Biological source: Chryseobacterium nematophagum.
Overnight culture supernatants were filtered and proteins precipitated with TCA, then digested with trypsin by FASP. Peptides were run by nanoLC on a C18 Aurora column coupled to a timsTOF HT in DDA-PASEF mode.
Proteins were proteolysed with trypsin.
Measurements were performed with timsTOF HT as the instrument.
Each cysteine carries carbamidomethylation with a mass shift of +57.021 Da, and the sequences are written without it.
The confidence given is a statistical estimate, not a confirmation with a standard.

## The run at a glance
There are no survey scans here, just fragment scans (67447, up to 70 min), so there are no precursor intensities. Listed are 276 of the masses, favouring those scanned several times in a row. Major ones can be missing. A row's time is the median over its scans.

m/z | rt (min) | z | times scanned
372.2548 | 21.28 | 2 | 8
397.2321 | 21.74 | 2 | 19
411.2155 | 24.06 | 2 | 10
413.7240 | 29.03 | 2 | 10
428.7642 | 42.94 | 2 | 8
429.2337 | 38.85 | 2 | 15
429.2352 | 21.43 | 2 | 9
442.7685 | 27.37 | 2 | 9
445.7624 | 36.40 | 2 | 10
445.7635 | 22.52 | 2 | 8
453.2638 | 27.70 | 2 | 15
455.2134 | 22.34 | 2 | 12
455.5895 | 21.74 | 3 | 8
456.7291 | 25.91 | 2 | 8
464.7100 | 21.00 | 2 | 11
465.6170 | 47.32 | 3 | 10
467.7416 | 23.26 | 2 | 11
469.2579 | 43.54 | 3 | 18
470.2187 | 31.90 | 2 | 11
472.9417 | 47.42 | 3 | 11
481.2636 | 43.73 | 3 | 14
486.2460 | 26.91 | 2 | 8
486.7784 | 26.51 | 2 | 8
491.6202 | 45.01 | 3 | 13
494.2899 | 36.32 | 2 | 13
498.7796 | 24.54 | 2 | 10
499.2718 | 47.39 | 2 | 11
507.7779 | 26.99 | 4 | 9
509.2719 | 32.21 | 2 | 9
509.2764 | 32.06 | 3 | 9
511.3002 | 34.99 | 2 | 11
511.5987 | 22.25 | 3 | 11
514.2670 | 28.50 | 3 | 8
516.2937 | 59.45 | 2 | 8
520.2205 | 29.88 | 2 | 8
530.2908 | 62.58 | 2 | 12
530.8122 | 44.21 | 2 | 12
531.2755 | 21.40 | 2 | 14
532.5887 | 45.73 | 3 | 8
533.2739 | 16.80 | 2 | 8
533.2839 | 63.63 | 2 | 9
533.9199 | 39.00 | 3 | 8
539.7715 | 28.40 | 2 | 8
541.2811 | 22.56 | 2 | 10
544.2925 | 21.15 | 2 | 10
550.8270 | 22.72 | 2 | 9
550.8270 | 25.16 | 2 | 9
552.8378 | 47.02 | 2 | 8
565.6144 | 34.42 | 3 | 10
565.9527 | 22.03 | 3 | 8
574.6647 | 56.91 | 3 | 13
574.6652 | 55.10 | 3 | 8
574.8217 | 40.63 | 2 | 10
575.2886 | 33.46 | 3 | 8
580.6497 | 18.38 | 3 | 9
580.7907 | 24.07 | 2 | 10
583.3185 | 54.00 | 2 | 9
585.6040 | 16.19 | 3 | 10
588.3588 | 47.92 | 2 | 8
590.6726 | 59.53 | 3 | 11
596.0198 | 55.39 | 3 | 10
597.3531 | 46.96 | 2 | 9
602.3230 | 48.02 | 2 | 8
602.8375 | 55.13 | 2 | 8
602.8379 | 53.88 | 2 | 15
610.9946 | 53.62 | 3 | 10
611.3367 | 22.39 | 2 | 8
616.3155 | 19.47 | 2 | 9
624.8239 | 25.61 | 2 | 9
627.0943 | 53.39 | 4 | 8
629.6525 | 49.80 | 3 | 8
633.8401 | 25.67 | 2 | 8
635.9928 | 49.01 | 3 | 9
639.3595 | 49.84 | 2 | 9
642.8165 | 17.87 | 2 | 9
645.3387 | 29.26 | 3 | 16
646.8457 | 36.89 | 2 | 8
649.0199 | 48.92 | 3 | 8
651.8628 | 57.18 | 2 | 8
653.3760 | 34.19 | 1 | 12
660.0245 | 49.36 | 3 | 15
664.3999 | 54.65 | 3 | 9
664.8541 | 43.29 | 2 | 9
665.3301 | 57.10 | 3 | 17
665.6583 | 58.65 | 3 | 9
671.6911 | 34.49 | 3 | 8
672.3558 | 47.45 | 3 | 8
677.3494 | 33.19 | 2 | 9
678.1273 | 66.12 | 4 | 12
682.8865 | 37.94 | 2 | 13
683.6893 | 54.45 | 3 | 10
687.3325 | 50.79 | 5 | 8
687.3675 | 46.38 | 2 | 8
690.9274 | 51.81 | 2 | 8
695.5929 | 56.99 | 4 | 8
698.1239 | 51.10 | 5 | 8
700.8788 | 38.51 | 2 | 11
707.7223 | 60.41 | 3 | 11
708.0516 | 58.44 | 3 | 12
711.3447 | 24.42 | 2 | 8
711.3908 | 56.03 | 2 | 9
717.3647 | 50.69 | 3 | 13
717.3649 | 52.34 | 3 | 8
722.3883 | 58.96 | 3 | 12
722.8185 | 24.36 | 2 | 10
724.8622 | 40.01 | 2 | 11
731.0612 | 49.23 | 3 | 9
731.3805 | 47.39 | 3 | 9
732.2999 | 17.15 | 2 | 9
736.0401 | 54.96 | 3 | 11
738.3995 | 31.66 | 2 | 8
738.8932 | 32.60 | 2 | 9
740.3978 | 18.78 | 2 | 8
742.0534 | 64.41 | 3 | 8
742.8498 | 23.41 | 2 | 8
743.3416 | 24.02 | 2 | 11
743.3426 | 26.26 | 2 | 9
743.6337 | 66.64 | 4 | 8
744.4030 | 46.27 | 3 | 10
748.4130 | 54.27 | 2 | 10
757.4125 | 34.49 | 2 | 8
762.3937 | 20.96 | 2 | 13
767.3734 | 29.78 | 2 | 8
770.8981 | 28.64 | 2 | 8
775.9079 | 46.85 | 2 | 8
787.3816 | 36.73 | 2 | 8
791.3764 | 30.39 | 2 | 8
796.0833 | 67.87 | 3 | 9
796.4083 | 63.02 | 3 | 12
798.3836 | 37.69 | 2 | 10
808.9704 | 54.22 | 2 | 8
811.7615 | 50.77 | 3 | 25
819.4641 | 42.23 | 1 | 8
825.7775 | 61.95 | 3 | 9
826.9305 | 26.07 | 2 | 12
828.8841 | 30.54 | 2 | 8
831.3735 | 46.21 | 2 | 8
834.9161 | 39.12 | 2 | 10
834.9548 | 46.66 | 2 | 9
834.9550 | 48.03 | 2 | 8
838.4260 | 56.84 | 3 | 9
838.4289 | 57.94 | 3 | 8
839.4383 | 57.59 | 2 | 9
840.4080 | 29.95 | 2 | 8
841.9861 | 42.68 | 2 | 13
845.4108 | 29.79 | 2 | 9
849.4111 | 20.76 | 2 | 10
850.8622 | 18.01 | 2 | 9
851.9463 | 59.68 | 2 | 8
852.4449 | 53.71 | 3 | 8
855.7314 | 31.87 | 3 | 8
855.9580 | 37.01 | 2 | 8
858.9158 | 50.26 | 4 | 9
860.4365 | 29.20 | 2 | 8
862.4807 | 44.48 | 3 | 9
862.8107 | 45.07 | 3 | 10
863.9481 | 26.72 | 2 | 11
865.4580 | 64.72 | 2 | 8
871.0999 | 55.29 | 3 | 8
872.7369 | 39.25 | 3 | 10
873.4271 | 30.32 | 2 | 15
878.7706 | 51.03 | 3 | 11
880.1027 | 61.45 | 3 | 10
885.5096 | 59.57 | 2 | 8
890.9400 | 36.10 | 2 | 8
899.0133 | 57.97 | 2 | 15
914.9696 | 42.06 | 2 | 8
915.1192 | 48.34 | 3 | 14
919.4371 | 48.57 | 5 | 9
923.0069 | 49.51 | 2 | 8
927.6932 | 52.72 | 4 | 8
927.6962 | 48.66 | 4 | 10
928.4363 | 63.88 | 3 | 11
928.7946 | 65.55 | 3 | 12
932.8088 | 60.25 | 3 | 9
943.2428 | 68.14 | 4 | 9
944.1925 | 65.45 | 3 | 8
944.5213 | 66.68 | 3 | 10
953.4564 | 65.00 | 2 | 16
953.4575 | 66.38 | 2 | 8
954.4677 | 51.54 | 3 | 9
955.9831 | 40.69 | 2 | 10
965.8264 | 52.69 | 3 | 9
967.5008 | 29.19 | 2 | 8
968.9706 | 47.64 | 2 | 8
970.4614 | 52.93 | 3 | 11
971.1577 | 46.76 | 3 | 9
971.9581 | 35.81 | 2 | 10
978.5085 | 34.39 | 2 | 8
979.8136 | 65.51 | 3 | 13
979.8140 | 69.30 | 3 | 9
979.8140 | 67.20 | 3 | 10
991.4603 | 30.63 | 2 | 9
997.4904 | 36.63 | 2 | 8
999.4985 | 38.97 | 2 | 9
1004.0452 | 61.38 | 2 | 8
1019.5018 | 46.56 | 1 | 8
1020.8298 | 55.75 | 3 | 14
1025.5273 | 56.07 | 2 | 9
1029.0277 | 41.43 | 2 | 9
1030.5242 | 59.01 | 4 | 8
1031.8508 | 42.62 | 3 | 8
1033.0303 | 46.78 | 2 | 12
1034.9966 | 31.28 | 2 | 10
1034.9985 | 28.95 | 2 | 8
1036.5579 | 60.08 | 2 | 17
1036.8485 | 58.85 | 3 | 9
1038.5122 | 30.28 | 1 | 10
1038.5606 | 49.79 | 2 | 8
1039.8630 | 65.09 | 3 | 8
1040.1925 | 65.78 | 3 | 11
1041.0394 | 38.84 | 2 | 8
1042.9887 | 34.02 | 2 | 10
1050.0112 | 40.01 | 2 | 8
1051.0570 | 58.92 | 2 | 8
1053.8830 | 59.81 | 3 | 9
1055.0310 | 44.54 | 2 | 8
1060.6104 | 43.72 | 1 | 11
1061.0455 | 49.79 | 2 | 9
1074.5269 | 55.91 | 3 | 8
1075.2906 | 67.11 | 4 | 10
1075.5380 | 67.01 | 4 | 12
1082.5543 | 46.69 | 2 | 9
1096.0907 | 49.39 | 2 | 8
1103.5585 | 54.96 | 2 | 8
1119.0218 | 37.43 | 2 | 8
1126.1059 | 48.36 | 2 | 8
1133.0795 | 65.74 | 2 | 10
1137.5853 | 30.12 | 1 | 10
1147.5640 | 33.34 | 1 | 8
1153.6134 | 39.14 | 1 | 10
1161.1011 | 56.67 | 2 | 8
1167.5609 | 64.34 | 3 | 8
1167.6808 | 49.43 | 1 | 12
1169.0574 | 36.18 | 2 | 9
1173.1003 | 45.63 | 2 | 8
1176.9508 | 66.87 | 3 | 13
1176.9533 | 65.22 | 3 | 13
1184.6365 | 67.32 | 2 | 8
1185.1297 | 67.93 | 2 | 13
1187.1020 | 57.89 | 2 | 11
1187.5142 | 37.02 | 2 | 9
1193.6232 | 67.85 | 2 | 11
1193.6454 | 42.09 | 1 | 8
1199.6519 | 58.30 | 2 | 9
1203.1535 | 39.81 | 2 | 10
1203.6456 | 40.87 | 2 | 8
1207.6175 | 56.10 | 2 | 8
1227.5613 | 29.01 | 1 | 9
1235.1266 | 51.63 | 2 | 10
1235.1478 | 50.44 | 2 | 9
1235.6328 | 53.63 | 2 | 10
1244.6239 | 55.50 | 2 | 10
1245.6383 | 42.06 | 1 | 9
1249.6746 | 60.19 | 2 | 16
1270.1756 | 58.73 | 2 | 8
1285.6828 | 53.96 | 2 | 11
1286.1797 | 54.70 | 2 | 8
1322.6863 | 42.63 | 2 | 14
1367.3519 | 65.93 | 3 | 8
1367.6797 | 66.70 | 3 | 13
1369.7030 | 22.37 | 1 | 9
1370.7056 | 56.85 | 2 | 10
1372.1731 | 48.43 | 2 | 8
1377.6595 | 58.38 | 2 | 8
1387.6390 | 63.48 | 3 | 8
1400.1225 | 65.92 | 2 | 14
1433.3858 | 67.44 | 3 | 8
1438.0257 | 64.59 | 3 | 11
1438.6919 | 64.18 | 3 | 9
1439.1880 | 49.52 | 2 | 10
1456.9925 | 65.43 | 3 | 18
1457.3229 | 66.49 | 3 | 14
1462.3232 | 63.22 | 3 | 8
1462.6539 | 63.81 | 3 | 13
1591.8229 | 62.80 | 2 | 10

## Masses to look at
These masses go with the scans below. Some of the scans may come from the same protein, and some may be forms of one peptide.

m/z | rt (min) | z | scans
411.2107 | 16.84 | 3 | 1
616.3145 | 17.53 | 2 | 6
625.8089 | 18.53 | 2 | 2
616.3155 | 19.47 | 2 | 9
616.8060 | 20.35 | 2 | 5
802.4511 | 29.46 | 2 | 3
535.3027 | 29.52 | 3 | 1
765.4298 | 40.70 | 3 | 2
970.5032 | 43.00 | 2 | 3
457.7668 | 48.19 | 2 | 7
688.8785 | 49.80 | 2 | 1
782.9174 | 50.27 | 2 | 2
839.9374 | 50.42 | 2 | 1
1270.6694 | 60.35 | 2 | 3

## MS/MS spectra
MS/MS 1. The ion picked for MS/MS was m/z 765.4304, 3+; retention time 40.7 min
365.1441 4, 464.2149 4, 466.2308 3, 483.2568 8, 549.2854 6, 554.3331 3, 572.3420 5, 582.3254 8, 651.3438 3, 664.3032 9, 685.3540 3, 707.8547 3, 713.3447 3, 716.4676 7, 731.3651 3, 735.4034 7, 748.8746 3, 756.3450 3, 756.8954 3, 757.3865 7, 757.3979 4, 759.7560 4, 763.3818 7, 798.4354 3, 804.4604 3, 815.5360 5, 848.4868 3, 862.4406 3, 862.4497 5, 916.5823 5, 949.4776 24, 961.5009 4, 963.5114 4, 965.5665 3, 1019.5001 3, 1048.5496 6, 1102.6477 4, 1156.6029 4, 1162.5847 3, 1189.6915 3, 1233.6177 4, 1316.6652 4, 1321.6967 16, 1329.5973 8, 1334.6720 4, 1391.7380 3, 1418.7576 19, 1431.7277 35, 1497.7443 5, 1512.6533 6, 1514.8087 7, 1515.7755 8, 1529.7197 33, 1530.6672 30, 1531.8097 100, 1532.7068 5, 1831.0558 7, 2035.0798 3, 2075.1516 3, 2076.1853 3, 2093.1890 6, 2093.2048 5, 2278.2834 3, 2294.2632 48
What each peak is:
716.4676 y6
815.5360 y7 +V
916.5823 y8 +T
1102.6477 y10 +GE
1391.7380 y13 +SDS
1831.0558 y17
965.5665 y18^2+ +V
2093.1890 y19 +Y
365.1441 b3 +NSY
464.2149 b4 +V
804.4604 b7 +VKI
961.5009 b18^2+
2035.0798 b19 +I
731.3651 b14-H2O^2+
759.7560 p-NH3^3+
2294.2632 p
Ranked matches: {"NSYVVKIVSDSGETVNTKILK": "fairly confident, 90%"}

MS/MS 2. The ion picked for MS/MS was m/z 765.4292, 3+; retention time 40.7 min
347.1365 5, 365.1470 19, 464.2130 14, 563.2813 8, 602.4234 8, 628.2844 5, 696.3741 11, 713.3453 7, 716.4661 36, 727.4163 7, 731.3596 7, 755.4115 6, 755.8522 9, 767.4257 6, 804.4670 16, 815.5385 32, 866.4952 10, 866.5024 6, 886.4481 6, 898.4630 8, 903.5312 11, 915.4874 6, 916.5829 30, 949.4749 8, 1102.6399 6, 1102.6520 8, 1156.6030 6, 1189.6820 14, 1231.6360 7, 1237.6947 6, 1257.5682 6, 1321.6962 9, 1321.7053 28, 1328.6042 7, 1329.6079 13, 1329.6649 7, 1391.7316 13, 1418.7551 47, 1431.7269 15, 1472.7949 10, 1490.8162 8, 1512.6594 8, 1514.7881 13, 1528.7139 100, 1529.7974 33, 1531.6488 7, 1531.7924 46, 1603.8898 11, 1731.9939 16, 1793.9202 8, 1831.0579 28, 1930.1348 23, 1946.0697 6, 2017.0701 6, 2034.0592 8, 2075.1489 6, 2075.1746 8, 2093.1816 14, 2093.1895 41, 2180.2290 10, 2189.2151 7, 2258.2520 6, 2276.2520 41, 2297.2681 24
Same precursor as scan 1 and at about the same time. Shared peaks include that scan's b7, y6, y7, y8, y10, y13, y17 and y19.
What each peak is:
602.4234 y5
716.4661 y6 +N
815.5385 y7 +V
916.5829 y8 +T
1102.6520 y10 +GE
1189.6820 y11 +S
1391.7316 y13 +SD
696.3741 y13^2+
1490.8162 y14 +V
1603.8898 y15 +I
1731.9939 y16 +K
866.4952 y16^2+
1831.0579 y17 +V
1930.1348 y18 +V
2093.1816 y19 +Y
2180.2290 y20 +S
727.4163 y20^3+
365.1470 b3 +NSY
464.2130 b4 +V
563.2813 b5 +V
804.4670 b7 +KI
903.5312 b8 +V
1793.9202 b17
1472.7949 y14-H2O
2075.1746 y19-H2O
347.1365 b3-H2O
1231.6360 b12-H2O
731.3596 b14-H2O^2+
2017.0701 b19-H2O
Ranked matches: {"NSYVVKIVSDSGETVNTKILK": "confident, 99%"}

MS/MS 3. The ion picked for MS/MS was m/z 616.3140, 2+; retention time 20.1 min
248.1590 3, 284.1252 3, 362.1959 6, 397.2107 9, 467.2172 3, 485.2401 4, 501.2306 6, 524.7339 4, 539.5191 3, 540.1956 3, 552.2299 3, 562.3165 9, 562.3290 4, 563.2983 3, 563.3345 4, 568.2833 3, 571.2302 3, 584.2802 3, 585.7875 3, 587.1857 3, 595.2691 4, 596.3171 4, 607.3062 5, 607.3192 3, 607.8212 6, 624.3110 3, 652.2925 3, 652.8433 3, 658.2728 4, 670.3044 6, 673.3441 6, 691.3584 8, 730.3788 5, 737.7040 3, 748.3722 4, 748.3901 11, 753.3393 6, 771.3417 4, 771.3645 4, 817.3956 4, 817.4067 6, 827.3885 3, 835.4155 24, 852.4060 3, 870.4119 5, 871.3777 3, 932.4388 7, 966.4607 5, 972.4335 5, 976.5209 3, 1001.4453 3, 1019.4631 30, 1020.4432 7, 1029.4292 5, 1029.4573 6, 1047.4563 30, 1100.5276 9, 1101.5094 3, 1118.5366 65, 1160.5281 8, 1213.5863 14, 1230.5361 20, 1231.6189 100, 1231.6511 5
What each peak is:
248.1590 y2 +TK
562.3165 y5 +TVN
691.3584 y6 +E
748.3901 y7 +G
835.4155 y8 +S
932.4388 y9 +D[Dehydrated]
1019.4631 y10 +S
1118.5366 y11 +V
397.2107 b4
670.3044 b7 +SGE
771.3417 b8 +T
870.4119 b9 +V
673.3441 y6-H2O
730.3788 y7-H2O
817.4067 y8-H2O
1001.4453 y10-H2O
501.2306 y10-H2O^2+
1100.5276 y11-H2O
1101.5094 y11-NH3
652.2925 b7-H2O
753.3393 b8-H2O
852.4060 b9-H2O
966.4607 b10-H2O
607.3062 p-H2O^2+
1231.6189 p
284.1252 VSD[Dehydrated] internal
Ranked matches: {"IVSD[Dehydrated]SGETVNTK": "leaning, 75%", "IVS[Dehydrated]DSGETVNTK": "doubtful, 10%"}

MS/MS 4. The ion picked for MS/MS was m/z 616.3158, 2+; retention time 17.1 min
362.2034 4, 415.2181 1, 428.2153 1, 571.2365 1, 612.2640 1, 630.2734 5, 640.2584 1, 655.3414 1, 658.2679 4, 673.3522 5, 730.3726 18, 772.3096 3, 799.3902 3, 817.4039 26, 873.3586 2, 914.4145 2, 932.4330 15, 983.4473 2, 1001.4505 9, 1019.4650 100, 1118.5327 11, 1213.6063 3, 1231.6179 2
What each peak is:
362.2034 y3 +NTK
673.3522 y6 +ET[Dehydrated]V
730.3726 y7 +G
817.4039 y8 +S
932.4330 y9 +D
1019.4650 y10 +S
1118.5327 y11 +V
415.2181 b4
655.3414 y6-H2O
799.3902 y8-H2O
914.4145 y9-H2O
1001.4505 y10-H2O
1231.6179 p
Ranked matches: {"IVSDSGET[Dehydrated]VNTK": "tentative, 55%", "IVSDSGE[Dehydrated]TVNTK": "doubtful, 30%", "other": "doubtful, 15%"}

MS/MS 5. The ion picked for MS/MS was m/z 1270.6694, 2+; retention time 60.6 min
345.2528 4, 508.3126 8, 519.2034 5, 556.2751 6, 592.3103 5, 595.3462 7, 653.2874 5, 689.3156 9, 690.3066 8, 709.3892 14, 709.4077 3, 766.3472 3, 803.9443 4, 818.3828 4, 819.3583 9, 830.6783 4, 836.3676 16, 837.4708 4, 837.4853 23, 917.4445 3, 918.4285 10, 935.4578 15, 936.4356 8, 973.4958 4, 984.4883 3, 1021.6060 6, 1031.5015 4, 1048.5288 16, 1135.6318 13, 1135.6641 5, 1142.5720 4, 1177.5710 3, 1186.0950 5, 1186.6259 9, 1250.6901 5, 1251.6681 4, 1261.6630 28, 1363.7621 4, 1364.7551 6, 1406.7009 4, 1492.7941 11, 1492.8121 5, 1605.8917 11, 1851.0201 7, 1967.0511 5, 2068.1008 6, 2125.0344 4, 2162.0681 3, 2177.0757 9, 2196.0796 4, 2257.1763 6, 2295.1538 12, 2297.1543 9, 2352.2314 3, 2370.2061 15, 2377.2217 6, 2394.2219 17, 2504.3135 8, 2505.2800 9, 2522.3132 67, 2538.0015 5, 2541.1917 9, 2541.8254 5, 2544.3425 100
What each peak is:
345.2528 y3 +VVK
508.3126 y4 +Y
595.3462 y5 +S
709.3892 y6 +N
837.4853 y7 +K
1021.6060 y9 +AI
1135.6318 y10 +N
1250.6901 y11 +D
1363.7621 y12 +L
1492.7941 y13 +Q[Deamidated]
1605.8917 y14 +I
1967.0511 y17 +DFV
2068.1008 y18 +T
2370.2061 y21 +NTS
689.3156 b7
836.3676 b8 +F
935.4578 b9 +V
1048.5288 b10 +I
1177.5710 b11 +Q[Deamidated]
973.4958 b18^2+
2196.0796 b20 +SY
2295.1538 b21 +V
2394.2219 b22 +V
2352.2314 y21-H2O
556.2751 b6-H2O
818.3828 b8-H2O
819.3583 b8-NH3
917.4445 b9-H2O
918.4285 b9-NH3
1031.5015 b10-NH3
2377.2217 b22-NH3
1261.6630 p-H2O^2+
1364.7551 y12 iso1
Ranked matches: {"AVNTSTDFVIQ[Deamidated]LDNAIKNSYVVK": "confident, 98%"}

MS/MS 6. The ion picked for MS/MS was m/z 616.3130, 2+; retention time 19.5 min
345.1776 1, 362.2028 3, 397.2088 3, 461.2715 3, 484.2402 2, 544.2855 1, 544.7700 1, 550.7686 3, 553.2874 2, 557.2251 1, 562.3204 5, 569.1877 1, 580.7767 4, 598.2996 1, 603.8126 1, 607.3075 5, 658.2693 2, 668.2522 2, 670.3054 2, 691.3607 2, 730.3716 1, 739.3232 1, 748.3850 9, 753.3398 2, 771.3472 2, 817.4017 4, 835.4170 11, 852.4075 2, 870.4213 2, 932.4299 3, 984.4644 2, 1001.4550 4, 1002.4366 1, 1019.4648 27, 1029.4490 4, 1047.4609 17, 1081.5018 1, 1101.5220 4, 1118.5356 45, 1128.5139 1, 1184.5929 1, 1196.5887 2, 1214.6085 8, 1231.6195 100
What each peak is:
362.2028 y3 +NTK
461.2715 y4 +V
562.3204 y5 +T
691.3607 y6 +E
748.3850 y7 +G
835.4170 y8 +S
932.4299 y9 +D[Dehydrated]
1019.4648 y10 +S
1118.5356 y11 +V
397.2088 b4
484.2402 b5 +S
670.3054 b7 +GE
771.3472 b8 +T
870.4213 b9 +V
984.4644 b10 +N
345.1776 y3-NH3
730.3716 y7-H2O
817.4017 y8-H2O
1001.4550 y10-H2O
1002.4366 y10-NH3
550.7686 y11-H2O^2+
753.3398 b8-H2O
852.4075 b9-H2O
607.3075 p-H2O^2+
1231.6195 p
Ranked matches: {"IVSD[Dehydrated]SGETVNTK": "leaning, 65%", "IVS[Dehydrated]DSGETVNTK": "doubtful, 20%", "IVSDS[Dehydrated]GETVNTK": "doubtful, 5%"}

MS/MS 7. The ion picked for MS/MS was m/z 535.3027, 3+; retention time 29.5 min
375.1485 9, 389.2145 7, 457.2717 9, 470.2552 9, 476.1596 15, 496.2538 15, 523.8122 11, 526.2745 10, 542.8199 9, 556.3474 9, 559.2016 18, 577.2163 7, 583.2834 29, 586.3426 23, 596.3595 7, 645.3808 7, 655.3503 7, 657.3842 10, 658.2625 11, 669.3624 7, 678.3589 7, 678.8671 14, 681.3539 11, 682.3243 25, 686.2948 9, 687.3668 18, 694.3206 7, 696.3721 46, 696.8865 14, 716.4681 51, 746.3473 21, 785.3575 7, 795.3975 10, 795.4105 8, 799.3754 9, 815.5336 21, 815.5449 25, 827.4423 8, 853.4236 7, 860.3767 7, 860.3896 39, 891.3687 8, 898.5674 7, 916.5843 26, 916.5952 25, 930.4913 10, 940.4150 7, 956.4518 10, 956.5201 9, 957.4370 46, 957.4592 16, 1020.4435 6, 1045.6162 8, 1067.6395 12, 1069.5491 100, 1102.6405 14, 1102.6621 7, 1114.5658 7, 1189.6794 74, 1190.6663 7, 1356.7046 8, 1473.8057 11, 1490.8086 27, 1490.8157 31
Compared with scan 2, this peptide measures about 690.38 Da lighter. The peaks in common include that scan's y6, y7, y8, y10, y11, y13^2+ and y14.
What each peak is:
716.4681 y6
815.5336 y7 +V
916.5843 y8 +T
1045.6162 y9 +E
1102.6405 y10 +G
1189.6794 y11 +S
696.3721 y13^2+ +SD
1490.8086 y14 +V
898.5674 y8-H2O
542.8199 y10-H2O^2+
586.3426 y11-H2O^2+
687.3668 y13-H2O^2+
375.1485 SGET internal
Ranked matches: {"IVSDSGETVNTKILK": "confident, 99%"}

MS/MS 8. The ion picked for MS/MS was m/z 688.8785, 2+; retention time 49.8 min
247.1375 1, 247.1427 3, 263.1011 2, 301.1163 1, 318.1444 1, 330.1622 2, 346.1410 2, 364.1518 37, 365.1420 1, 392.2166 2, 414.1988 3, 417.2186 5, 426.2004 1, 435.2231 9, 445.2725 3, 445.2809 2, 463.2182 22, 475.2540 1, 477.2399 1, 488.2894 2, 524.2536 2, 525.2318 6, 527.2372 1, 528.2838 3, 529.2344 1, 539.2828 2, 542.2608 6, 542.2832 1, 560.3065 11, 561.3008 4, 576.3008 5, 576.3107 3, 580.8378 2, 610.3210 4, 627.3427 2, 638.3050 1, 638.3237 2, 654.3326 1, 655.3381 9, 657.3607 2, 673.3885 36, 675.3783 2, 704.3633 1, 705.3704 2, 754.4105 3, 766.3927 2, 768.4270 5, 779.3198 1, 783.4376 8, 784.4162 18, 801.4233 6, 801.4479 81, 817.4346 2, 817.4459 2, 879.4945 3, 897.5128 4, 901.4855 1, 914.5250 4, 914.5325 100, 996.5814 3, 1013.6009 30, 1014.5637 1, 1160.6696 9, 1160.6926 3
What each peak is:
445.2809 y4
560.3065 y5 +D
673.3885 y6 +L
801.4479 y7 +Q
914.5325 y8 +I
1013.6009 y9 +V
1160.6696 y10 +F
580.8378 y10^2+
364.1518 b3 +TDF
463.2182 b4 +V
576.3008 b5 +I
704.3633 b6 +Q
817.4459 b7 +L
783.4376 y7-H2O
784.4162 y7-NH3
897.5128 y8-NH3
996.5814 y9-NH3
346.1410 b3-H2O
435.2231 a4
247.1427 FV internal
263.1011 DF internal
301.1163 DNA internal
414.1988 LDNA internal
475.2540 DFVI internal
488.2894 FVIQ internal
Ranked matches: {"TDFVIQLDNAIK": "confident, 99%"}

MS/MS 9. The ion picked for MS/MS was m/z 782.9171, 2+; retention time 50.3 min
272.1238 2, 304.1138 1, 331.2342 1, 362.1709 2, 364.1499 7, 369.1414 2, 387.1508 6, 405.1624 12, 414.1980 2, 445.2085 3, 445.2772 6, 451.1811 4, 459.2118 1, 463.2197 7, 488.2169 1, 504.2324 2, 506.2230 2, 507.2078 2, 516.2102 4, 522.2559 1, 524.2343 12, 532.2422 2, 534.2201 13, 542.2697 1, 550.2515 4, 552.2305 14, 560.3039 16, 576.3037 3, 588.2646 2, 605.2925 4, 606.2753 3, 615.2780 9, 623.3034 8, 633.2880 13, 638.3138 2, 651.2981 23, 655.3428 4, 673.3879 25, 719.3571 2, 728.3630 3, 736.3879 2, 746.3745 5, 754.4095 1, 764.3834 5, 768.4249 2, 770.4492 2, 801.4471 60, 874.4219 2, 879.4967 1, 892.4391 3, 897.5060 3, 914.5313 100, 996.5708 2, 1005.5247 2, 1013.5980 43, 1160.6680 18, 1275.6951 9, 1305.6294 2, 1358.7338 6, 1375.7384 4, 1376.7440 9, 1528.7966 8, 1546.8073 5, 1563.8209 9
Relative to scan 8, the neutral mass is about 188.08 Da heavier. Recurring here: that scan's y4, y5, y6, y7, y8, y9 and y10. Moved by the same mass: that scan's b3 to 552.2305 (b5 here), b4 to 651.2981 (b6 here), b5 to 764.3834 (b7 here), b6 to 892.4391 (b8 here), b7 to 1005.5247 (b9 here).
What each peak is:
331.2342 y3 +AIK
445.2772 y4 +N
560.3039 y5 +D
673.3879 y6 +L
801.4471 y7 +Q
914.5313 y8 +I
1013.5980 y9 +V
1160.6680 y10 +F
1275.6951 y11 +D
1376.7440 y12 +T
405.1624 b4
552.2305 b5 +F
651.2981 b6 +V
764.3834 b7 +I
892.4391 b8 +Q
1005.5247 b9 +L
1305.6294 b12 +DNA
897.5060 y8-NH3
996.5708 y9-NH3
1358.7338 y12-H2O
272.1238 b3-H2O
387.1508 b4-H2O
534.2201 b5-H2O
633.2880 b6-H2O
746.3745 b7-H2O
524.2343 a5
623.3034 a6
736.3879 a7
304.1138 STD internal
362.1709 DFV internal
364.1499 TDF internal
414.1980 LDNA internal
451.1811 STDF internal
463.2197 TDFV internal
Ranked matches: {"TSTDFVIQLDNAIK": "confident, 99%"}

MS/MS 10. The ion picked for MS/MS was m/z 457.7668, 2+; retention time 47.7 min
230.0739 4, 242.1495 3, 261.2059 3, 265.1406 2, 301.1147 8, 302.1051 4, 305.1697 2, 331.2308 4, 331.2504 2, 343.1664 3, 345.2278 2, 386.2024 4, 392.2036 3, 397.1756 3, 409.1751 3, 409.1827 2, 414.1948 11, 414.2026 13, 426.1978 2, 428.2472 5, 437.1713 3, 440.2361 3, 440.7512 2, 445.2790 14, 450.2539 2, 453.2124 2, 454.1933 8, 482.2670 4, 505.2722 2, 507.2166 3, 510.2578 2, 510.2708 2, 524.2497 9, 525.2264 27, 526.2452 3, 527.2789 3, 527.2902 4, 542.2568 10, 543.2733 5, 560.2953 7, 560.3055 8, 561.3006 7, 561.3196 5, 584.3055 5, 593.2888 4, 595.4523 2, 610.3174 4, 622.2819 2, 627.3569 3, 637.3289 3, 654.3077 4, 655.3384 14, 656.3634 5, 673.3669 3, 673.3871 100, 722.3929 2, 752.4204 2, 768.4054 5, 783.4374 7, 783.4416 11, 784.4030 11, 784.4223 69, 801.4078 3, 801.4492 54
Relative to scan 8, the neutral mass is about 462.22 Da lighter. Recurring here: that scan's y4, y5, y6 and y7.
What each peak is:
331.2308 y3 +AIK
445.2790 y4 +N
560.3055 y5 +D
673.3871 y6 +L
801.4492 y7 +Q
242.1495 b2 +IQ
584.3055 b5 +LDN
655.3384 b6 +A
428.2472 y4-NH3
543.2733 y5-NH3
656.3634 y6-NH3
783.4374 y7-H2O
784.4223 y7-NH3
637.3289 b6-H2O
301.1147 DNA internal
Ranked matches: {"IQLDNAIK": "confident, 99%"}

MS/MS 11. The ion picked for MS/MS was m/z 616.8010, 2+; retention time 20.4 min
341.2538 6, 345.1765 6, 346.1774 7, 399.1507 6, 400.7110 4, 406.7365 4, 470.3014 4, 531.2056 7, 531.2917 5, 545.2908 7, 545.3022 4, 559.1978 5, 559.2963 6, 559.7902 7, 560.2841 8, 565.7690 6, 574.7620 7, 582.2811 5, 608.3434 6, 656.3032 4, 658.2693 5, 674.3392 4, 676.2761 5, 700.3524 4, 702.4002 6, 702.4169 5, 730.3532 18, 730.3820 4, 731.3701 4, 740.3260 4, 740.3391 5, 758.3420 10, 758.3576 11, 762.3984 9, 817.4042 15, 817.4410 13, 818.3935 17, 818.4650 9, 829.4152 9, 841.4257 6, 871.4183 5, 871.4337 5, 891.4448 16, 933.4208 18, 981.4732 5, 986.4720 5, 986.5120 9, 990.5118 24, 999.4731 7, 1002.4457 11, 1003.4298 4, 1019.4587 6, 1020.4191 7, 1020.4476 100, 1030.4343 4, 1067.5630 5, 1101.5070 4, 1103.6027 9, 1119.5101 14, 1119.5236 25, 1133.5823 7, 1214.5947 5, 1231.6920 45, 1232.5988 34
Relative to scan 7, this peptide measures about 371.30 Da lighter. Shifted by that mass: that scan's y6 to 345.1765 (y3 here), y8 to 545.2908 (y5 here), y11 to 818.3935 (y8 here), y14 to 1119.5101 (y11 here).
What each peak is:
345.1765 y3 +N[Ammonia-loss]TK
545.2908 y5 +TV
674.3392 y6 +E
731.3701 y7 +G
818.3935 y8 +S
933.4208 y9 +D
1020.4476 y10 +S
1119.5101 y11 +V
1002.4457 y10-H2O
1003.4298 y10-NH3
1101.5070 y11-H2O
1232.5988 p
Ranked matches: {"IVSDSGETVN[Ammonia-loss]TK": "leaning, 70%", "other": "doubtful, 30%"}

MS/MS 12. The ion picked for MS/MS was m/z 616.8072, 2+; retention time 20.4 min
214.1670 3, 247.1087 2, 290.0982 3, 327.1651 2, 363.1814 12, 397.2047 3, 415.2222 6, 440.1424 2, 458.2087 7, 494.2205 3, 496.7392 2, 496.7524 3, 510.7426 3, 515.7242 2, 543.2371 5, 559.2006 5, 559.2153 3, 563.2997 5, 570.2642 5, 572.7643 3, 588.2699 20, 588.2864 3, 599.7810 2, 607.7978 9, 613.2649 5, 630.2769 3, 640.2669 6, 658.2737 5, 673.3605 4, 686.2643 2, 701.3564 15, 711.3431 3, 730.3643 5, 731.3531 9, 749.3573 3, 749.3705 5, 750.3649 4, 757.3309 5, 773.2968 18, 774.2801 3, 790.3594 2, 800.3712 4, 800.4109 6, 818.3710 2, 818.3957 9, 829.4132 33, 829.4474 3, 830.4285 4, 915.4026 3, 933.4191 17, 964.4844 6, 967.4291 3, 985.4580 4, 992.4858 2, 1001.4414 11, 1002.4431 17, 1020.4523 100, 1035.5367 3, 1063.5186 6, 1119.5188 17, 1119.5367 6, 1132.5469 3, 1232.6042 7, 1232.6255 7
Compared with scan 7, this peptide measures about 371.29 Da lighter. Shifted by that mass: scan 7's y10 to 731.3531 (y7 here), y11 to 818.3957 (y8 here), y14 to 1119.5188 (y11 here).
What each peak is:
731.3531 y7
818.3957 y8 +S
933.4191 y9 +D
1020.4523 y10 +S
1119.5188 y11 +V
415.2222 b4
985.4580 b10
327.1651 y3-H2O
800.3712 y8-H2O
915.4026 y9-H2O
458.2087 y9-H2O^2+
1002.4431 y10-H2O
397.2047 b4-H2O
967.4291 b10-H2O
607.7978 p-H2O^2+
1232.6042 p
290.0982 SDS internal
Ranked matches: {"IVSDSGETVN[Ammonia-loss]TK": "leaning, 70%", "other": "doubtful, 30%"}

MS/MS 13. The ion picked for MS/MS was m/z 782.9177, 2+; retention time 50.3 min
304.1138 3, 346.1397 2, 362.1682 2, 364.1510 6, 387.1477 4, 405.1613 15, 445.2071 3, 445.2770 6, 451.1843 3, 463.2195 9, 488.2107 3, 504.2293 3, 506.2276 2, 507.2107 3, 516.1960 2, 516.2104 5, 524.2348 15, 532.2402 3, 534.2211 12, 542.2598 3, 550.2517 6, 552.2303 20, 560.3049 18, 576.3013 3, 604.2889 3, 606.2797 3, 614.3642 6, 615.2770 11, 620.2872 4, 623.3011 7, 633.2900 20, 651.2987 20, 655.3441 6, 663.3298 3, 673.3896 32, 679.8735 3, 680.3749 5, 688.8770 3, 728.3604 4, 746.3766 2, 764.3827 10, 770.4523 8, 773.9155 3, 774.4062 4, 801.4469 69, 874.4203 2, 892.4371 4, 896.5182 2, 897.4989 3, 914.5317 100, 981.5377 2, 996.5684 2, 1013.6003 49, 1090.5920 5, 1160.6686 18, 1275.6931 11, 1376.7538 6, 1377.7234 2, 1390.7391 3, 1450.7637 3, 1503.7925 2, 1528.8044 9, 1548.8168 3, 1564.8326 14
The same precursor as scan 9 and at about the same time. Recurring here: that scan's y5, y6, y7, y8, y9, y10, y11 and y12.
What each peak is:
445.2770 y4
560.3049 y5 +D
673.3896 y6 +L
801.4469 y7 +Q
914.5317 y8 +I
1013.6003 y9 +V
1160.6686 y10 +F
1275.6931 y11 +D
1376.7538 y12 +T
688.8770 y12^2+
405.1613 b4
552.2303 b5 +F
651.2987 b6 +V
764.3827 b7 +I
892.4371 b8 +Q
896.5182 y8-H2O
897.4989 y8-NH3
996.5684 y9-NH3
679.8735 y12-H2O^2+
387.1477 b4-H2O
534.2211 b5-H2O
633.2900 b6-H2O
746.3766 b7-H2O
524.2348 a5
623.3011 a6
773.9155 p-H2O^2+
774.4062 p-NH3^2+
1564.8326 p
304.1138 STD internal
346.1397 TDF-H2O internal
362.1682 DFV internal
364.1510 TDF internal
451.1843 STDF internal
463.2195 TDFV internal
680.3749 y12-H2O^2+ iso1
Ranked matches: {"TSTDFVIQLDNAIK": "confident, 99%"}

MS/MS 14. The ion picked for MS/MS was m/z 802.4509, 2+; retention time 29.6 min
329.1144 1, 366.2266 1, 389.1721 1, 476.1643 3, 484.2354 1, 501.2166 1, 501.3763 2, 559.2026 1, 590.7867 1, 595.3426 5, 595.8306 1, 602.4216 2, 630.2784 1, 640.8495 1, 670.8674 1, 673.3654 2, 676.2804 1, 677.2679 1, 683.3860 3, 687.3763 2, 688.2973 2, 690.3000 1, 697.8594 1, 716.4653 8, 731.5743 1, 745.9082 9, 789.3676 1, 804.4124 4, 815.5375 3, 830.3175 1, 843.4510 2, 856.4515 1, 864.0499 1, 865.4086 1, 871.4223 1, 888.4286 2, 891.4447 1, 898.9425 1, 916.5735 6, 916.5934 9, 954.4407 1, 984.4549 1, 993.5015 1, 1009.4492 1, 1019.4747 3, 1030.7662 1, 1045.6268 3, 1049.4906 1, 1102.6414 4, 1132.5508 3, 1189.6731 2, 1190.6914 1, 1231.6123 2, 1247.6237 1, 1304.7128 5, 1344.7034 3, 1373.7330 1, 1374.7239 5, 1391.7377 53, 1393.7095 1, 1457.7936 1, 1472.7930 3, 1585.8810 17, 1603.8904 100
Same neutral mass as scan 7, in a different charge state and at about the same time. The peaks in common include that scan's y6, y7, y8, y9, y10 and y11.
What each peak is:
501.3763 y4
602.4216 y5 +T
716.4653 y6 +N
815.5375 y7 +V
916.5735 y8 +T
1045.6268 y9 +E
1102.6414 y10 +G
1189.6731 y11 +S
595.3426 y11^2+
1304.7128 y12 +D
1391.7377 y13 +S
745.9082 y14^2+ +V
789.3676 b8
888.4286 b9 +V
1231.6123 b12 +NTK
1344.7034 b13 +I
1457.7936 b14 +L
1373.7330 y13-H2O
1374.7239 y13-NH3
687.3763 y13-H2O^2+
1472.7930 y14-H2O
484.2354 b5-H2O
984.4549 b10-H2O
1603.8904 p
Ranked matches: {"IVSDSGETVNTKILK": "confident, 99%"}

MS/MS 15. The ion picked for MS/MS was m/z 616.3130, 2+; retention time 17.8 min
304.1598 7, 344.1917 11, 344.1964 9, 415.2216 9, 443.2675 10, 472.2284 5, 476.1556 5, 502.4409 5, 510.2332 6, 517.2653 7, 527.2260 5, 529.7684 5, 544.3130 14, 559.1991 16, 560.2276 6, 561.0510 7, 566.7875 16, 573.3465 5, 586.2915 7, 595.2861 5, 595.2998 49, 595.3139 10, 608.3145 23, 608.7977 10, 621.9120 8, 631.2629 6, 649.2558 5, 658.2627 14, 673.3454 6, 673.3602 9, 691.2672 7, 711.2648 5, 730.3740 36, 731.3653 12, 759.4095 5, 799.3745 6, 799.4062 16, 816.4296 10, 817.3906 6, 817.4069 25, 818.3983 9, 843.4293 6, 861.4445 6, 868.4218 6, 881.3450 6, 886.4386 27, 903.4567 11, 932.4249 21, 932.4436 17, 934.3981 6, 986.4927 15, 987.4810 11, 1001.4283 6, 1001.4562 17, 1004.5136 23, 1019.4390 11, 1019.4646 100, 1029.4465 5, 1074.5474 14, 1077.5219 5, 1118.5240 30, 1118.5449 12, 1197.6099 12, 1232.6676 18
Compared with scan 7, the neutral mass is about 372.27 Da lighter. Moved by the same mass: scan 7's y6 to 344.1917 (y3 here), y7 to 443.2675 (y4 here), y8 to 544.3130 (y5 here), y9 to 673.3454 (y6 here), y10 to 730.3740 (y7 here).
What each peak is:
344.1917 y3 +NT[Dehydrated]K
443.2675 y4 +V
544.3130 y5 +T
673.3454 y6 +E
730.3740 y7 +G
817.4069 y8 +S
932.4249 y9 +D
1019.4646 y10 +S
510.2332 y10^2+
1118.5240 y11 +V
415.2216 b4
799.4062 y8-H2O
1001.4562 y10-H2O
Ranked matches: {"IVSDSGETVNT[Dehydrated]K": "leaning, 80%", "IVSDSGET[Dehydrated]VNTK": "doubtful, 5%", "other": "doubtful, 15%"}

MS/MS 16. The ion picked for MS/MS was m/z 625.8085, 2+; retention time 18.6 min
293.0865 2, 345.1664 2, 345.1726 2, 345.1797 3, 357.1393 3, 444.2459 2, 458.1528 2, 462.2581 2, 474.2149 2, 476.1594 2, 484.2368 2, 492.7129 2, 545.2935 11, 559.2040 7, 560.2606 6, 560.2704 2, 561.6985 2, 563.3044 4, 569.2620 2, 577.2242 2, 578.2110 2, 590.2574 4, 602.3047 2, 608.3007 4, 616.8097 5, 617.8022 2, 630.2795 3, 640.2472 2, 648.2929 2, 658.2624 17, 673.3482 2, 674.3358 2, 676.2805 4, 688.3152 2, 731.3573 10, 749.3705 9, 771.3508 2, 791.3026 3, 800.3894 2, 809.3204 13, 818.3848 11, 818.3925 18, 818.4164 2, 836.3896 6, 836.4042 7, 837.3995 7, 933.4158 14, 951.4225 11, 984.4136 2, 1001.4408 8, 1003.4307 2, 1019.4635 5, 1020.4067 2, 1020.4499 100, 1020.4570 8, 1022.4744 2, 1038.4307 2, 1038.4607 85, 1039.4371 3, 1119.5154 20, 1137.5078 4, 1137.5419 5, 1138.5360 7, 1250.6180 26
Relative to scan 7, this peptide measures about 353.28 Da lighter. Moved by the same mass: that scan's y7 to 462.2581 (y4 here), y8 to 563.3044 (y5 here), y10 to 749.3705 (y7 here), y11 to 836.4042 (y8 here), y14 to 1137.5419 (y11 here).
What each peak is:
462.2581 y4
563.3044 y5 +T
749.3705 y7 +GE
836.4042 y8 +S
951.4225 y9 +D
1038.4607 y10 +S
1137.5419 y11 +V
569.2620 y11^2+
688.3152 b7
345.1797 y3-H2O
444.2459 y4-H2O
545.2935 y5-H2O
674.3358 y6-H2O
731.3573 y7-H2O
818.3925 y8-H2O
933.4158 y9-H2O
1020.4499 y10-H2O
1119.5154 y11-H2O
560.2606 y11-H2O^2+
484.2368 b5-H2O
771.3508 b8-H2O
616.8097 p-H2O^2+
1250.6180 p
1138.5360 y11 iso1
Ranked matches: {"IVSDSGETVN[Deamidated]TK": "fairly confident, 90%"}

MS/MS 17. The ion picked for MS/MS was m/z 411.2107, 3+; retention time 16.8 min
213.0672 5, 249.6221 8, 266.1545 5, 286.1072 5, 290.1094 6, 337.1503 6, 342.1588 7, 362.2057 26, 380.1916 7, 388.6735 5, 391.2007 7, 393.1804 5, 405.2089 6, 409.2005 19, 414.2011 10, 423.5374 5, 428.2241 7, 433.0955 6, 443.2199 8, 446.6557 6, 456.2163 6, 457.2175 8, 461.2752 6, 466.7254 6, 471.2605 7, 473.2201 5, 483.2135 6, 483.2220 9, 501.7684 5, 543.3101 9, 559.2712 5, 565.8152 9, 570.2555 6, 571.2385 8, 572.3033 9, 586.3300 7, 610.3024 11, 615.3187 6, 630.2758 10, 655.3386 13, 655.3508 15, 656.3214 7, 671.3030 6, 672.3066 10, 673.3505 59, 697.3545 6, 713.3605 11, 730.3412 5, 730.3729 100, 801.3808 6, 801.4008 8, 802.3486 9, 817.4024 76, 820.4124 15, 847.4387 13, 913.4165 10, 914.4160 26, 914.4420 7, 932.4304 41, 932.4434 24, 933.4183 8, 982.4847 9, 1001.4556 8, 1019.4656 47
Against scan 16, the neutral mass is about 18.99 Da lighter. Moved by the same mass: that scan's y7 to 730.3729, y8 to 817.4024, y9 to 932.4304, y10 to 1019.4656.
What each peak is:
362.2057 y3 +NTK
461.2752 y4 +V
673.3505 y6 +ET[Dehydrated]
730.3729 y7 +G
817.4024 y8 +S
409.2005 y8^2+
932.4304 y9 +D
466.7254 y9^2+
1019.4656 y10 +S
559.2712 b6
655.3386 y6-H2O
656.3214 y6-NH3
914.4160 y9-H2O
1001.4556 y10-H2O
405.2089 p-H2O^3+
Ranked matches: {"IVSDSGET[Dehydrated]VNTK": "tentative, 60%", "IVSDSGE[Dehydrated]TVNTK": "doubtful, 30%"}

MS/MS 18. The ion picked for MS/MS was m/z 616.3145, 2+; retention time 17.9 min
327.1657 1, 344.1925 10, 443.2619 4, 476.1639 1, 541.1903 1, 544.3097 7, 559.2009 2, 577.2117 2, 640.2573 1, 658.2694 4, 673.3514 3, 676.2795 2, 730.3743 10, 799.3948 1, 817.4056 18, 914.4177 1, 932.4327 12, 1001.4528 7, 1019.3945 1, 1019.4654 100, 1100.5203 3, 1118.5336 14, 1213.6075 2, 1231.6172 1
Relative to scan 16, this peptide measures about 18.99 Da lighter. Moved by the same mass: that scan's y4 to 443.2619, y5 to 544.3097, y7 to 730.3743, y8 to 817.4056, y9 to 932.4327.
What each peak is:
344.1925 y3 +NT[Dehydrated]K
443.2619 y4 +V
544.3097 y5 +T
673.3514 y6 +E
730.3743 y7 +G
817.4056 y8 +S
932.4327 y9 +D
1019.4654 y10 +S
1118.5336 y11 +V
327.1657 y3-NH3
799.3948 y8-H2O
914.4177 y9-H2O
1001.4528 y10-H2O
1100.5203 y11-H2O
1231.6172 p
Ranked matches: {"IVSDSGETVNT[Dehydrated]K": "fairly confident, 90%"}

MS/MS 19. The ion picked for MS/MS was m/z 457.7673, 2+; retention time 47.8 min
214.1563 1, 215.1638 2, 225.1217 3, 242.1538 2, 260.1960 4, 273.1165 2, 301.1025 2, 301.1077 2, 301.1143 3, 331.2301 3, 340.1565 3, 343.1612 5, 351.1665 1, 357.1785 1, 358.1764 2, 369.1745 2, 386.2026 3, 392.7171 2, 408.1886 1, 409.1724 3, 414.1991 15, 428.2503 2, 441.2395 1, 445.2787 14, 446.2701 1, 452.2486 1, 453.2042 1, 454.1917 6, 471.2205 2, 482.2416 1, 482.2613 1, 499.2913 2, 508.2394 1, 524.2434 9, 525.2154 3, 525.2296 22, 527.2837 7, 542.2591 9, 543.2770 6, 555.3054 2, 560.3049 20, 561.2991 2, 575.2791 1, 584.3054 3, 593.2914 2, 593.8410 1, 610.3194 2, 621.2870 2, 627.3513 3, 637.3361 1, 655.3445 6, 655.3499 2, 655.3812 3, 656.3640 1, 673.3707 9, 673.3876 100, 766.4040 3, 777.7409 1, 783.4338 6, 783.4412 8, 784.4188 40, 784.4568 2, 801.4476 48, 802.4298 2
The same precursor as scan 10 and at about the same time. Recurring here: that scan's b2, b5, b6, y3, y4, y5, y6 and y7.
What each peak is:
260.1960 y2 +IK
331.2301 y3 +A
445.2787 y4 +N
560.3049 y5 +D
673.3876 y6 +L
801.4476 y7 +Q
242.1538 b2 +IQ
584.3054 b5 +LDN
655.3445 b6 +A
428.2503 y4-NH3
543.2770 y5-NH3
655.3812 y6-H2O
656.3640 y6-NH3
783.4338 y7-H2O
784.4188 y7-NH3
392.7171 y7-NH3^2+
225.1217 b2-NH3
452.2486 b4-H2O
637.3361 b6-H2O
214.1563 a2
627.3513 a6
301.1143 DNA internal
343.1612 LDN internal
357.1785 QLD internal
414.1991 LDNA internal
471.2205 QLDN internal
Ranked matches: {"IQLDNAIK": "confident, 99%"}

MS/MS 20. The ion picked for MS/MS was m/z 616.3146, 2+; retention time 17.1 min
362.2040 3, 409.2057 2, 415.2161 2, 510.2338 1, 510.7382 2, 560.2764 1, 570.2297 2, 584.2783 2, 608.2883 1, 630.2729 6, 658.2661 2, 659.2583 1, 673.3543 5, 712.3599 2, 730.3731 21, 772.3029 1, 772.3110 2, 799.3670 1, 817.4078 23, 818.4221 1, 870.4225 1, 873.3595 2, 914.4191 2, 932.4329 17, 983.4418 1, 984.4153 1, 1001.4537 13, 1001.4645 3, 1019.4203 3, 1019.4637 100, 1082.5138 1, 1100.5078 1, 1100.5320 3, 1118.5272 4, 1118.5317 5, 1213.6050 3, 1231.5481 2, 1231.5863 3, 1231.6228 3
The same precursor as scan 18. A modification may sit on another residue here, which would move the fragments between the two sites. Shared peaks include scan 18's y6, y7, y8, y9, y10 and y11.
What each peak is:
362.2040 y3 +NTK
673.3543 y6 +ET[Dehydrated]V
730.3731 y7 +G
817.4078 y8 +S
409.2057 y8^2+
932.4329 y9 +D
1019.4637 y10 +S
510.2338 y10^2+
1118.5317 y11 +V
415.2161 b4
870.4225 b9
712.3599 y7-H2O
914.4191 y9-H2O
1001.4537 y10-H2O
1100.5320 y11-H2O
1231.6228 p
510.7382 y10^2+ iso1
Ranked matches: {"IVSDSGET[Dehydrated]VNTK": "tentative, 55%", "IVSDSGE[Dehydrated]TVNTK": "doubtful, 30%", "other": "doubtful, 15%"}

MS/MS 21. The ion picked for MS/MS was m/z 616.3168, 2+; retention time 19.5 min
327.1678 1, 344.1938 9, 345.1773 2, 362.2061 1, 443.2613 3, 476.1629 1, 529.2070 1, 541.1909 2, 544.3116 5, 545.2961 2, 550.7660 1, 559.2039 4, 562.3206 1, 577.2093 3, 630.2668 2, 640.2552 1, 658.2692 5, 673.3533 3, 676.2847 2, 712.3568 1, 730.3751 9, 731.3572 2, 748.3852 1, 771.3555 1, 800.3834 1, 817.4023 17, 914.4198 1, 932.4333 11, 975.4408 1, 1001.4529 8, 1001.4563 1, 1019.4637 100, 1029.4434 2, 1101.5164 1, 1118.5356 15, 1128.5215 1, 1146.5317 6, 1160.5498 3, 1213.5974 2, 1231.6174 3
The same precursor as scan 18, but 2 min later. The peaks in common include scan 18's y4, y5, y6, y7, y8, y9, y10 and y11.
What each peak is:
344.1938 y3 +NT[Dehydrated]K
443.2613 y4 +V
544.3116 y5 +T
673.3533 y6 +E
730.3751 y7 +G
817.4023 y8 +S
932.4333 y9 +D
1019.4637 y10 +S
1118.5356 y11 +V
327.1678 y3-NH3
800.3834 y8-NH3
914.4198 y9-H2O
1001.4529 y10-H2O
1101.5164 y11-NH3
550.7660 y11-H2O^2+
771.3555 b8-H2O
1231.6174 p
Ranked matches: {"IVSDSGETVNT[Dehydrated]K": "tentative, 55%", "IVSDSGE[Dehydrated]TVNTK": "doubtful, 15%", "IVSDS[Dehydrated]GETVNTK": "doubtful, 10%", "IVSDSGET[Dehydrated]VNTK": "doubtful, 10%"}

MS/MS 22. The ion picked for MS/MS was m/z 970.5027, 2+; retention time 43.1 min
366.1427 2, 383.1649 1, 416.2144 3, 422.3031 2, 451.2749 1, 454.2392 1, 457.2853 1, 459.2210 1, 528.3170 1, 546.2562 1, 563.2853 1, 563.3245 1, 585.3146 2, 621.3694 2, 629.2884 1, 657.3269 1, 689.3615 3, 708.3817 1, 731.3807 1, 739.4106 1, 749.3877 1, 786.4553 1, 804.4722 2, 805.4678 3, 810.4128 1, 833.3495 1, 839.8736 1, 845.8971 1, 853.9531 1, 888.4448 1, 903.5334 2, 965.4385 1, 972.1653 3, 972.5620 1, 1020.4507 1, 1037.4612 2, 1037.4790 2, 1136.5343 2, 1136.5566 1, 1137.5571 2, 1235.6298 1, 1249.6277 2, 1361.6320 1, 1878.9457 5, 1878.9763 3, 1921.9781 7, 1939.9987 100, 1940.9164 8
Relative to scan 2, the neutral mass is about 354.27 Da lighter. The peaks in common include scan 2's b5, b7 and b8. Shifted by that mass, divided by the ion's charge: that scan's y13 to 1037.4790 (y10 here), y14 to 1136.5343 (y11 here), y16^2+ to 689.3615 (y13^2+ here).
What each peak is:
1037.4790 y10
1136.5343 y11 +V
689.3615 y13^2+ +KI
563.2853 b5
804.4722 b7 +KI
903.5334 b8 +V
1249.6277 b12
1020.4507 y10-NH3
546.2562 b5-NH3
786.4553 b7-H2O
972.5620 b9-H2O
1361.6320 b13-NH3
888.4448 b17-H2O^2+
1939.9987 p
Ranked matches: {"NSYVVKIVSDSGETVNTK": "tentative, 60%", "other": "tentative, 40%"}

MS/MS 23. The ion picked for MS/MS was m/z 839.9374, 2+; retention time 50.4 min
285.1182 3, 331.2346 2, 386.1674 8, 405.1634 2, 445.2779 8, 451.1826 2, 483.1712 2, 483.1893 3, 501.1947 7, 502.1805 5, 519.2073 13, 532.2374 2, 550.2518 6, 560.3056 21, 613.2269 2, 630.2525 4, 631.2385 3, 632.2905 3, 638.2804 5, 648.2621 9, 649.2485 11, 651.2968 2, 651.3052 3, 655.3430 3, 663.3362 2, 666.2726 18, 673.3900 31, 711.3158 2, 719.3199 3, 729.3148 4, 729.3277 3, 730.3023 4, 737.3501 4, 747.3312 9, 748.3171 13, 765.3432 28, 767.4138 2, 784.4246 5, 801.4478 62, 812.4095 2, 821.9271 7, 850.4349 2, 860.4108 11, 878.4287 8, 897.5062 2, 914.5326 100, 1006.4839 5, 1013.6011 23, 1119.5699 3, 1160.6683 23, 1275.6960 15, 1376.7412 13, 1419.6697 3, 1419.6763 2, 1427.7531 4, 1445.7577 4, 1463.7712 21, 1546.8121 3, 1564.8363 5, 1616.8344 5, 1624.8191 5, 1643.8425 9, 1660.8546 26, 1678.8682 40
Relative to scan 13, the neutral mass is about 114.04 Da heavier. Recurring here: that scan's y5, y6, y7, y8, y9, y10, y11 and y12. Shifted by that mass: that scan's b4 to 519.2073 (b5 here), b5 to 666.2726 (b6 here), b6 to 765.3432 (b7 here), b7 to 878.4287 (b8 here), b8 to 1006.4839 (b9 here).
What each peak is:
331.2346 y3 +AIK
445.2779 y4 +N
560.3056 y5 +D
673.3900 y6 +L
801.4478 y7 +Q
914.5326 y8 +I
1013.6011 y9 +V
1160.6683 y10 +F
1275.6960 y11 +D
1376.7412 y12 +T
1463.7712 y13 +S
1564.8363 y14 +T
519.2073 b5
666.2726 b6 +F
765.3432 b7 +V
878.4287 b8 +I
1006.4839 b9 +Q
1119.5699 b10 +L
1419.6763 b13 +DNA
784.4246 y7-NH3
897.5062 y8-NH3
1445.7577 y13-H2O
1546.8121 y14-H2O
285.1182 b3-H2O
386.1674 b4-H2O
501.1947 b5-H2O
502.1805 b5-NH3
648.2621 b6-H2O
649.2485 b6-NH3
747.3312 b7-H2O
748.3171 b7-NH3
860.4108 b8-H2O
638.2804 a6
737.3501 a7
850.4349 a8
1678.8682 p
405.1634 TSTD internal
451.1826 STDF internal
Ranked matches: {"NTSTDFVIQLDNAIK": "confident, 99%"}

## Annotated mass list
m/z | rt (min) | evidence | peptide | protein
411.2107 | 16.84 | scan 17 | IVSDSGET[Dehydrated]VNTK (site uncertain) | T9SS C-terminal target domain-containing protein (A0A3M7LCL1)
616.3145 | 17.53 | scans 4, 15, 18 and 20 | IVSDSGETVNT[Dehydrated]K | T9SS C-terminal target domain-containing protein (A0A3M7LCL1)
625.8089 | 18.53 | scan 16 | IVSDSGETVN[Deamidated]TK | T9SS C-terminal target domain-containing protein (A0A3M7LCL1)
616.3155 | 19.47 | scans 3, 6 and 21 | IVSD[Dehydrated]SGETVNTK (site uncertain) | T9SS C-terminal target domain-containing protein (A0A3M7LCL1)
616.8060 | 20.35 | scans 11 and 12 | IVSDSGETVN[Ammonia-loss]TK (uncertain) | T9SS C-terminal target domain-containing protein (A0A3M7LCL1), if the peptide is right
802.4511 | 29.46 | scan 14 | IVSDSGETVNTKILK | T9SS C-terminal target domain-containing protein (A0A3M7LCL1)
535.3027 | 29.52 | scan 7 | IVSDSGETVNTKILK | T9SS C-terminal target domain-containing protein (A0A3M7LCL1)
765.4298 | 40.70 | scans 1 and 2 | NSYVVKIVSDSGETVNTKILK | T9SS C-terminal target domain-containing protein (A0A3M7LCL1)
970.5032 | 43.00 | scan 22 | NSYVVKIVSDSGETVNTK (uncertain) | T9SS C-terminal target domain-containing protein (A0A3M7LCL1), if the peptide is right
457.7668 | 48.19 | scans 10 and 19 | IQLDNAIK | T9SS C-terminal target domain-containing protein (A0A3M7LCL1)
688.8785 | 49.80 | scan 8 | TDFVIQLDNAIK | T9SS C-terminal target domain-containing protein (A0A3M7LCL1)
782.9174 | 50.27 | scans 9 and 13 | TSTDFVIQLDNAIK | T9SS C-terminal target domain-containing protein (A0A3M7LCL1)
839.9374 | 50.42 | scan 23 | NTSTDFVIQLDNAIK | T9SS C-terminal target domain-containing protein (A0A3M7LCL1)
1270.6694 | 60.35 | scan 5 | AVNTSTDFVIQ[Deamidated]LDNAIKNSYVVK | T9SS C-terminal target domain-containing protein (A0A3M7LCL1)

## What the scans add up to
- Scans 1, 2, 3, 4, 5, 6, 7, 8, 9, 10, 13, 14, 15, 16, 17, 18, 19, 20, 21 and 23: 8 peptides of T9SS C-terminal target domain-containing protein (D1632_04700, A0A3M7LCL1). These scans cover residues 616-653 of its 653 residues. Scans 11, 12 and 22 may belong here too.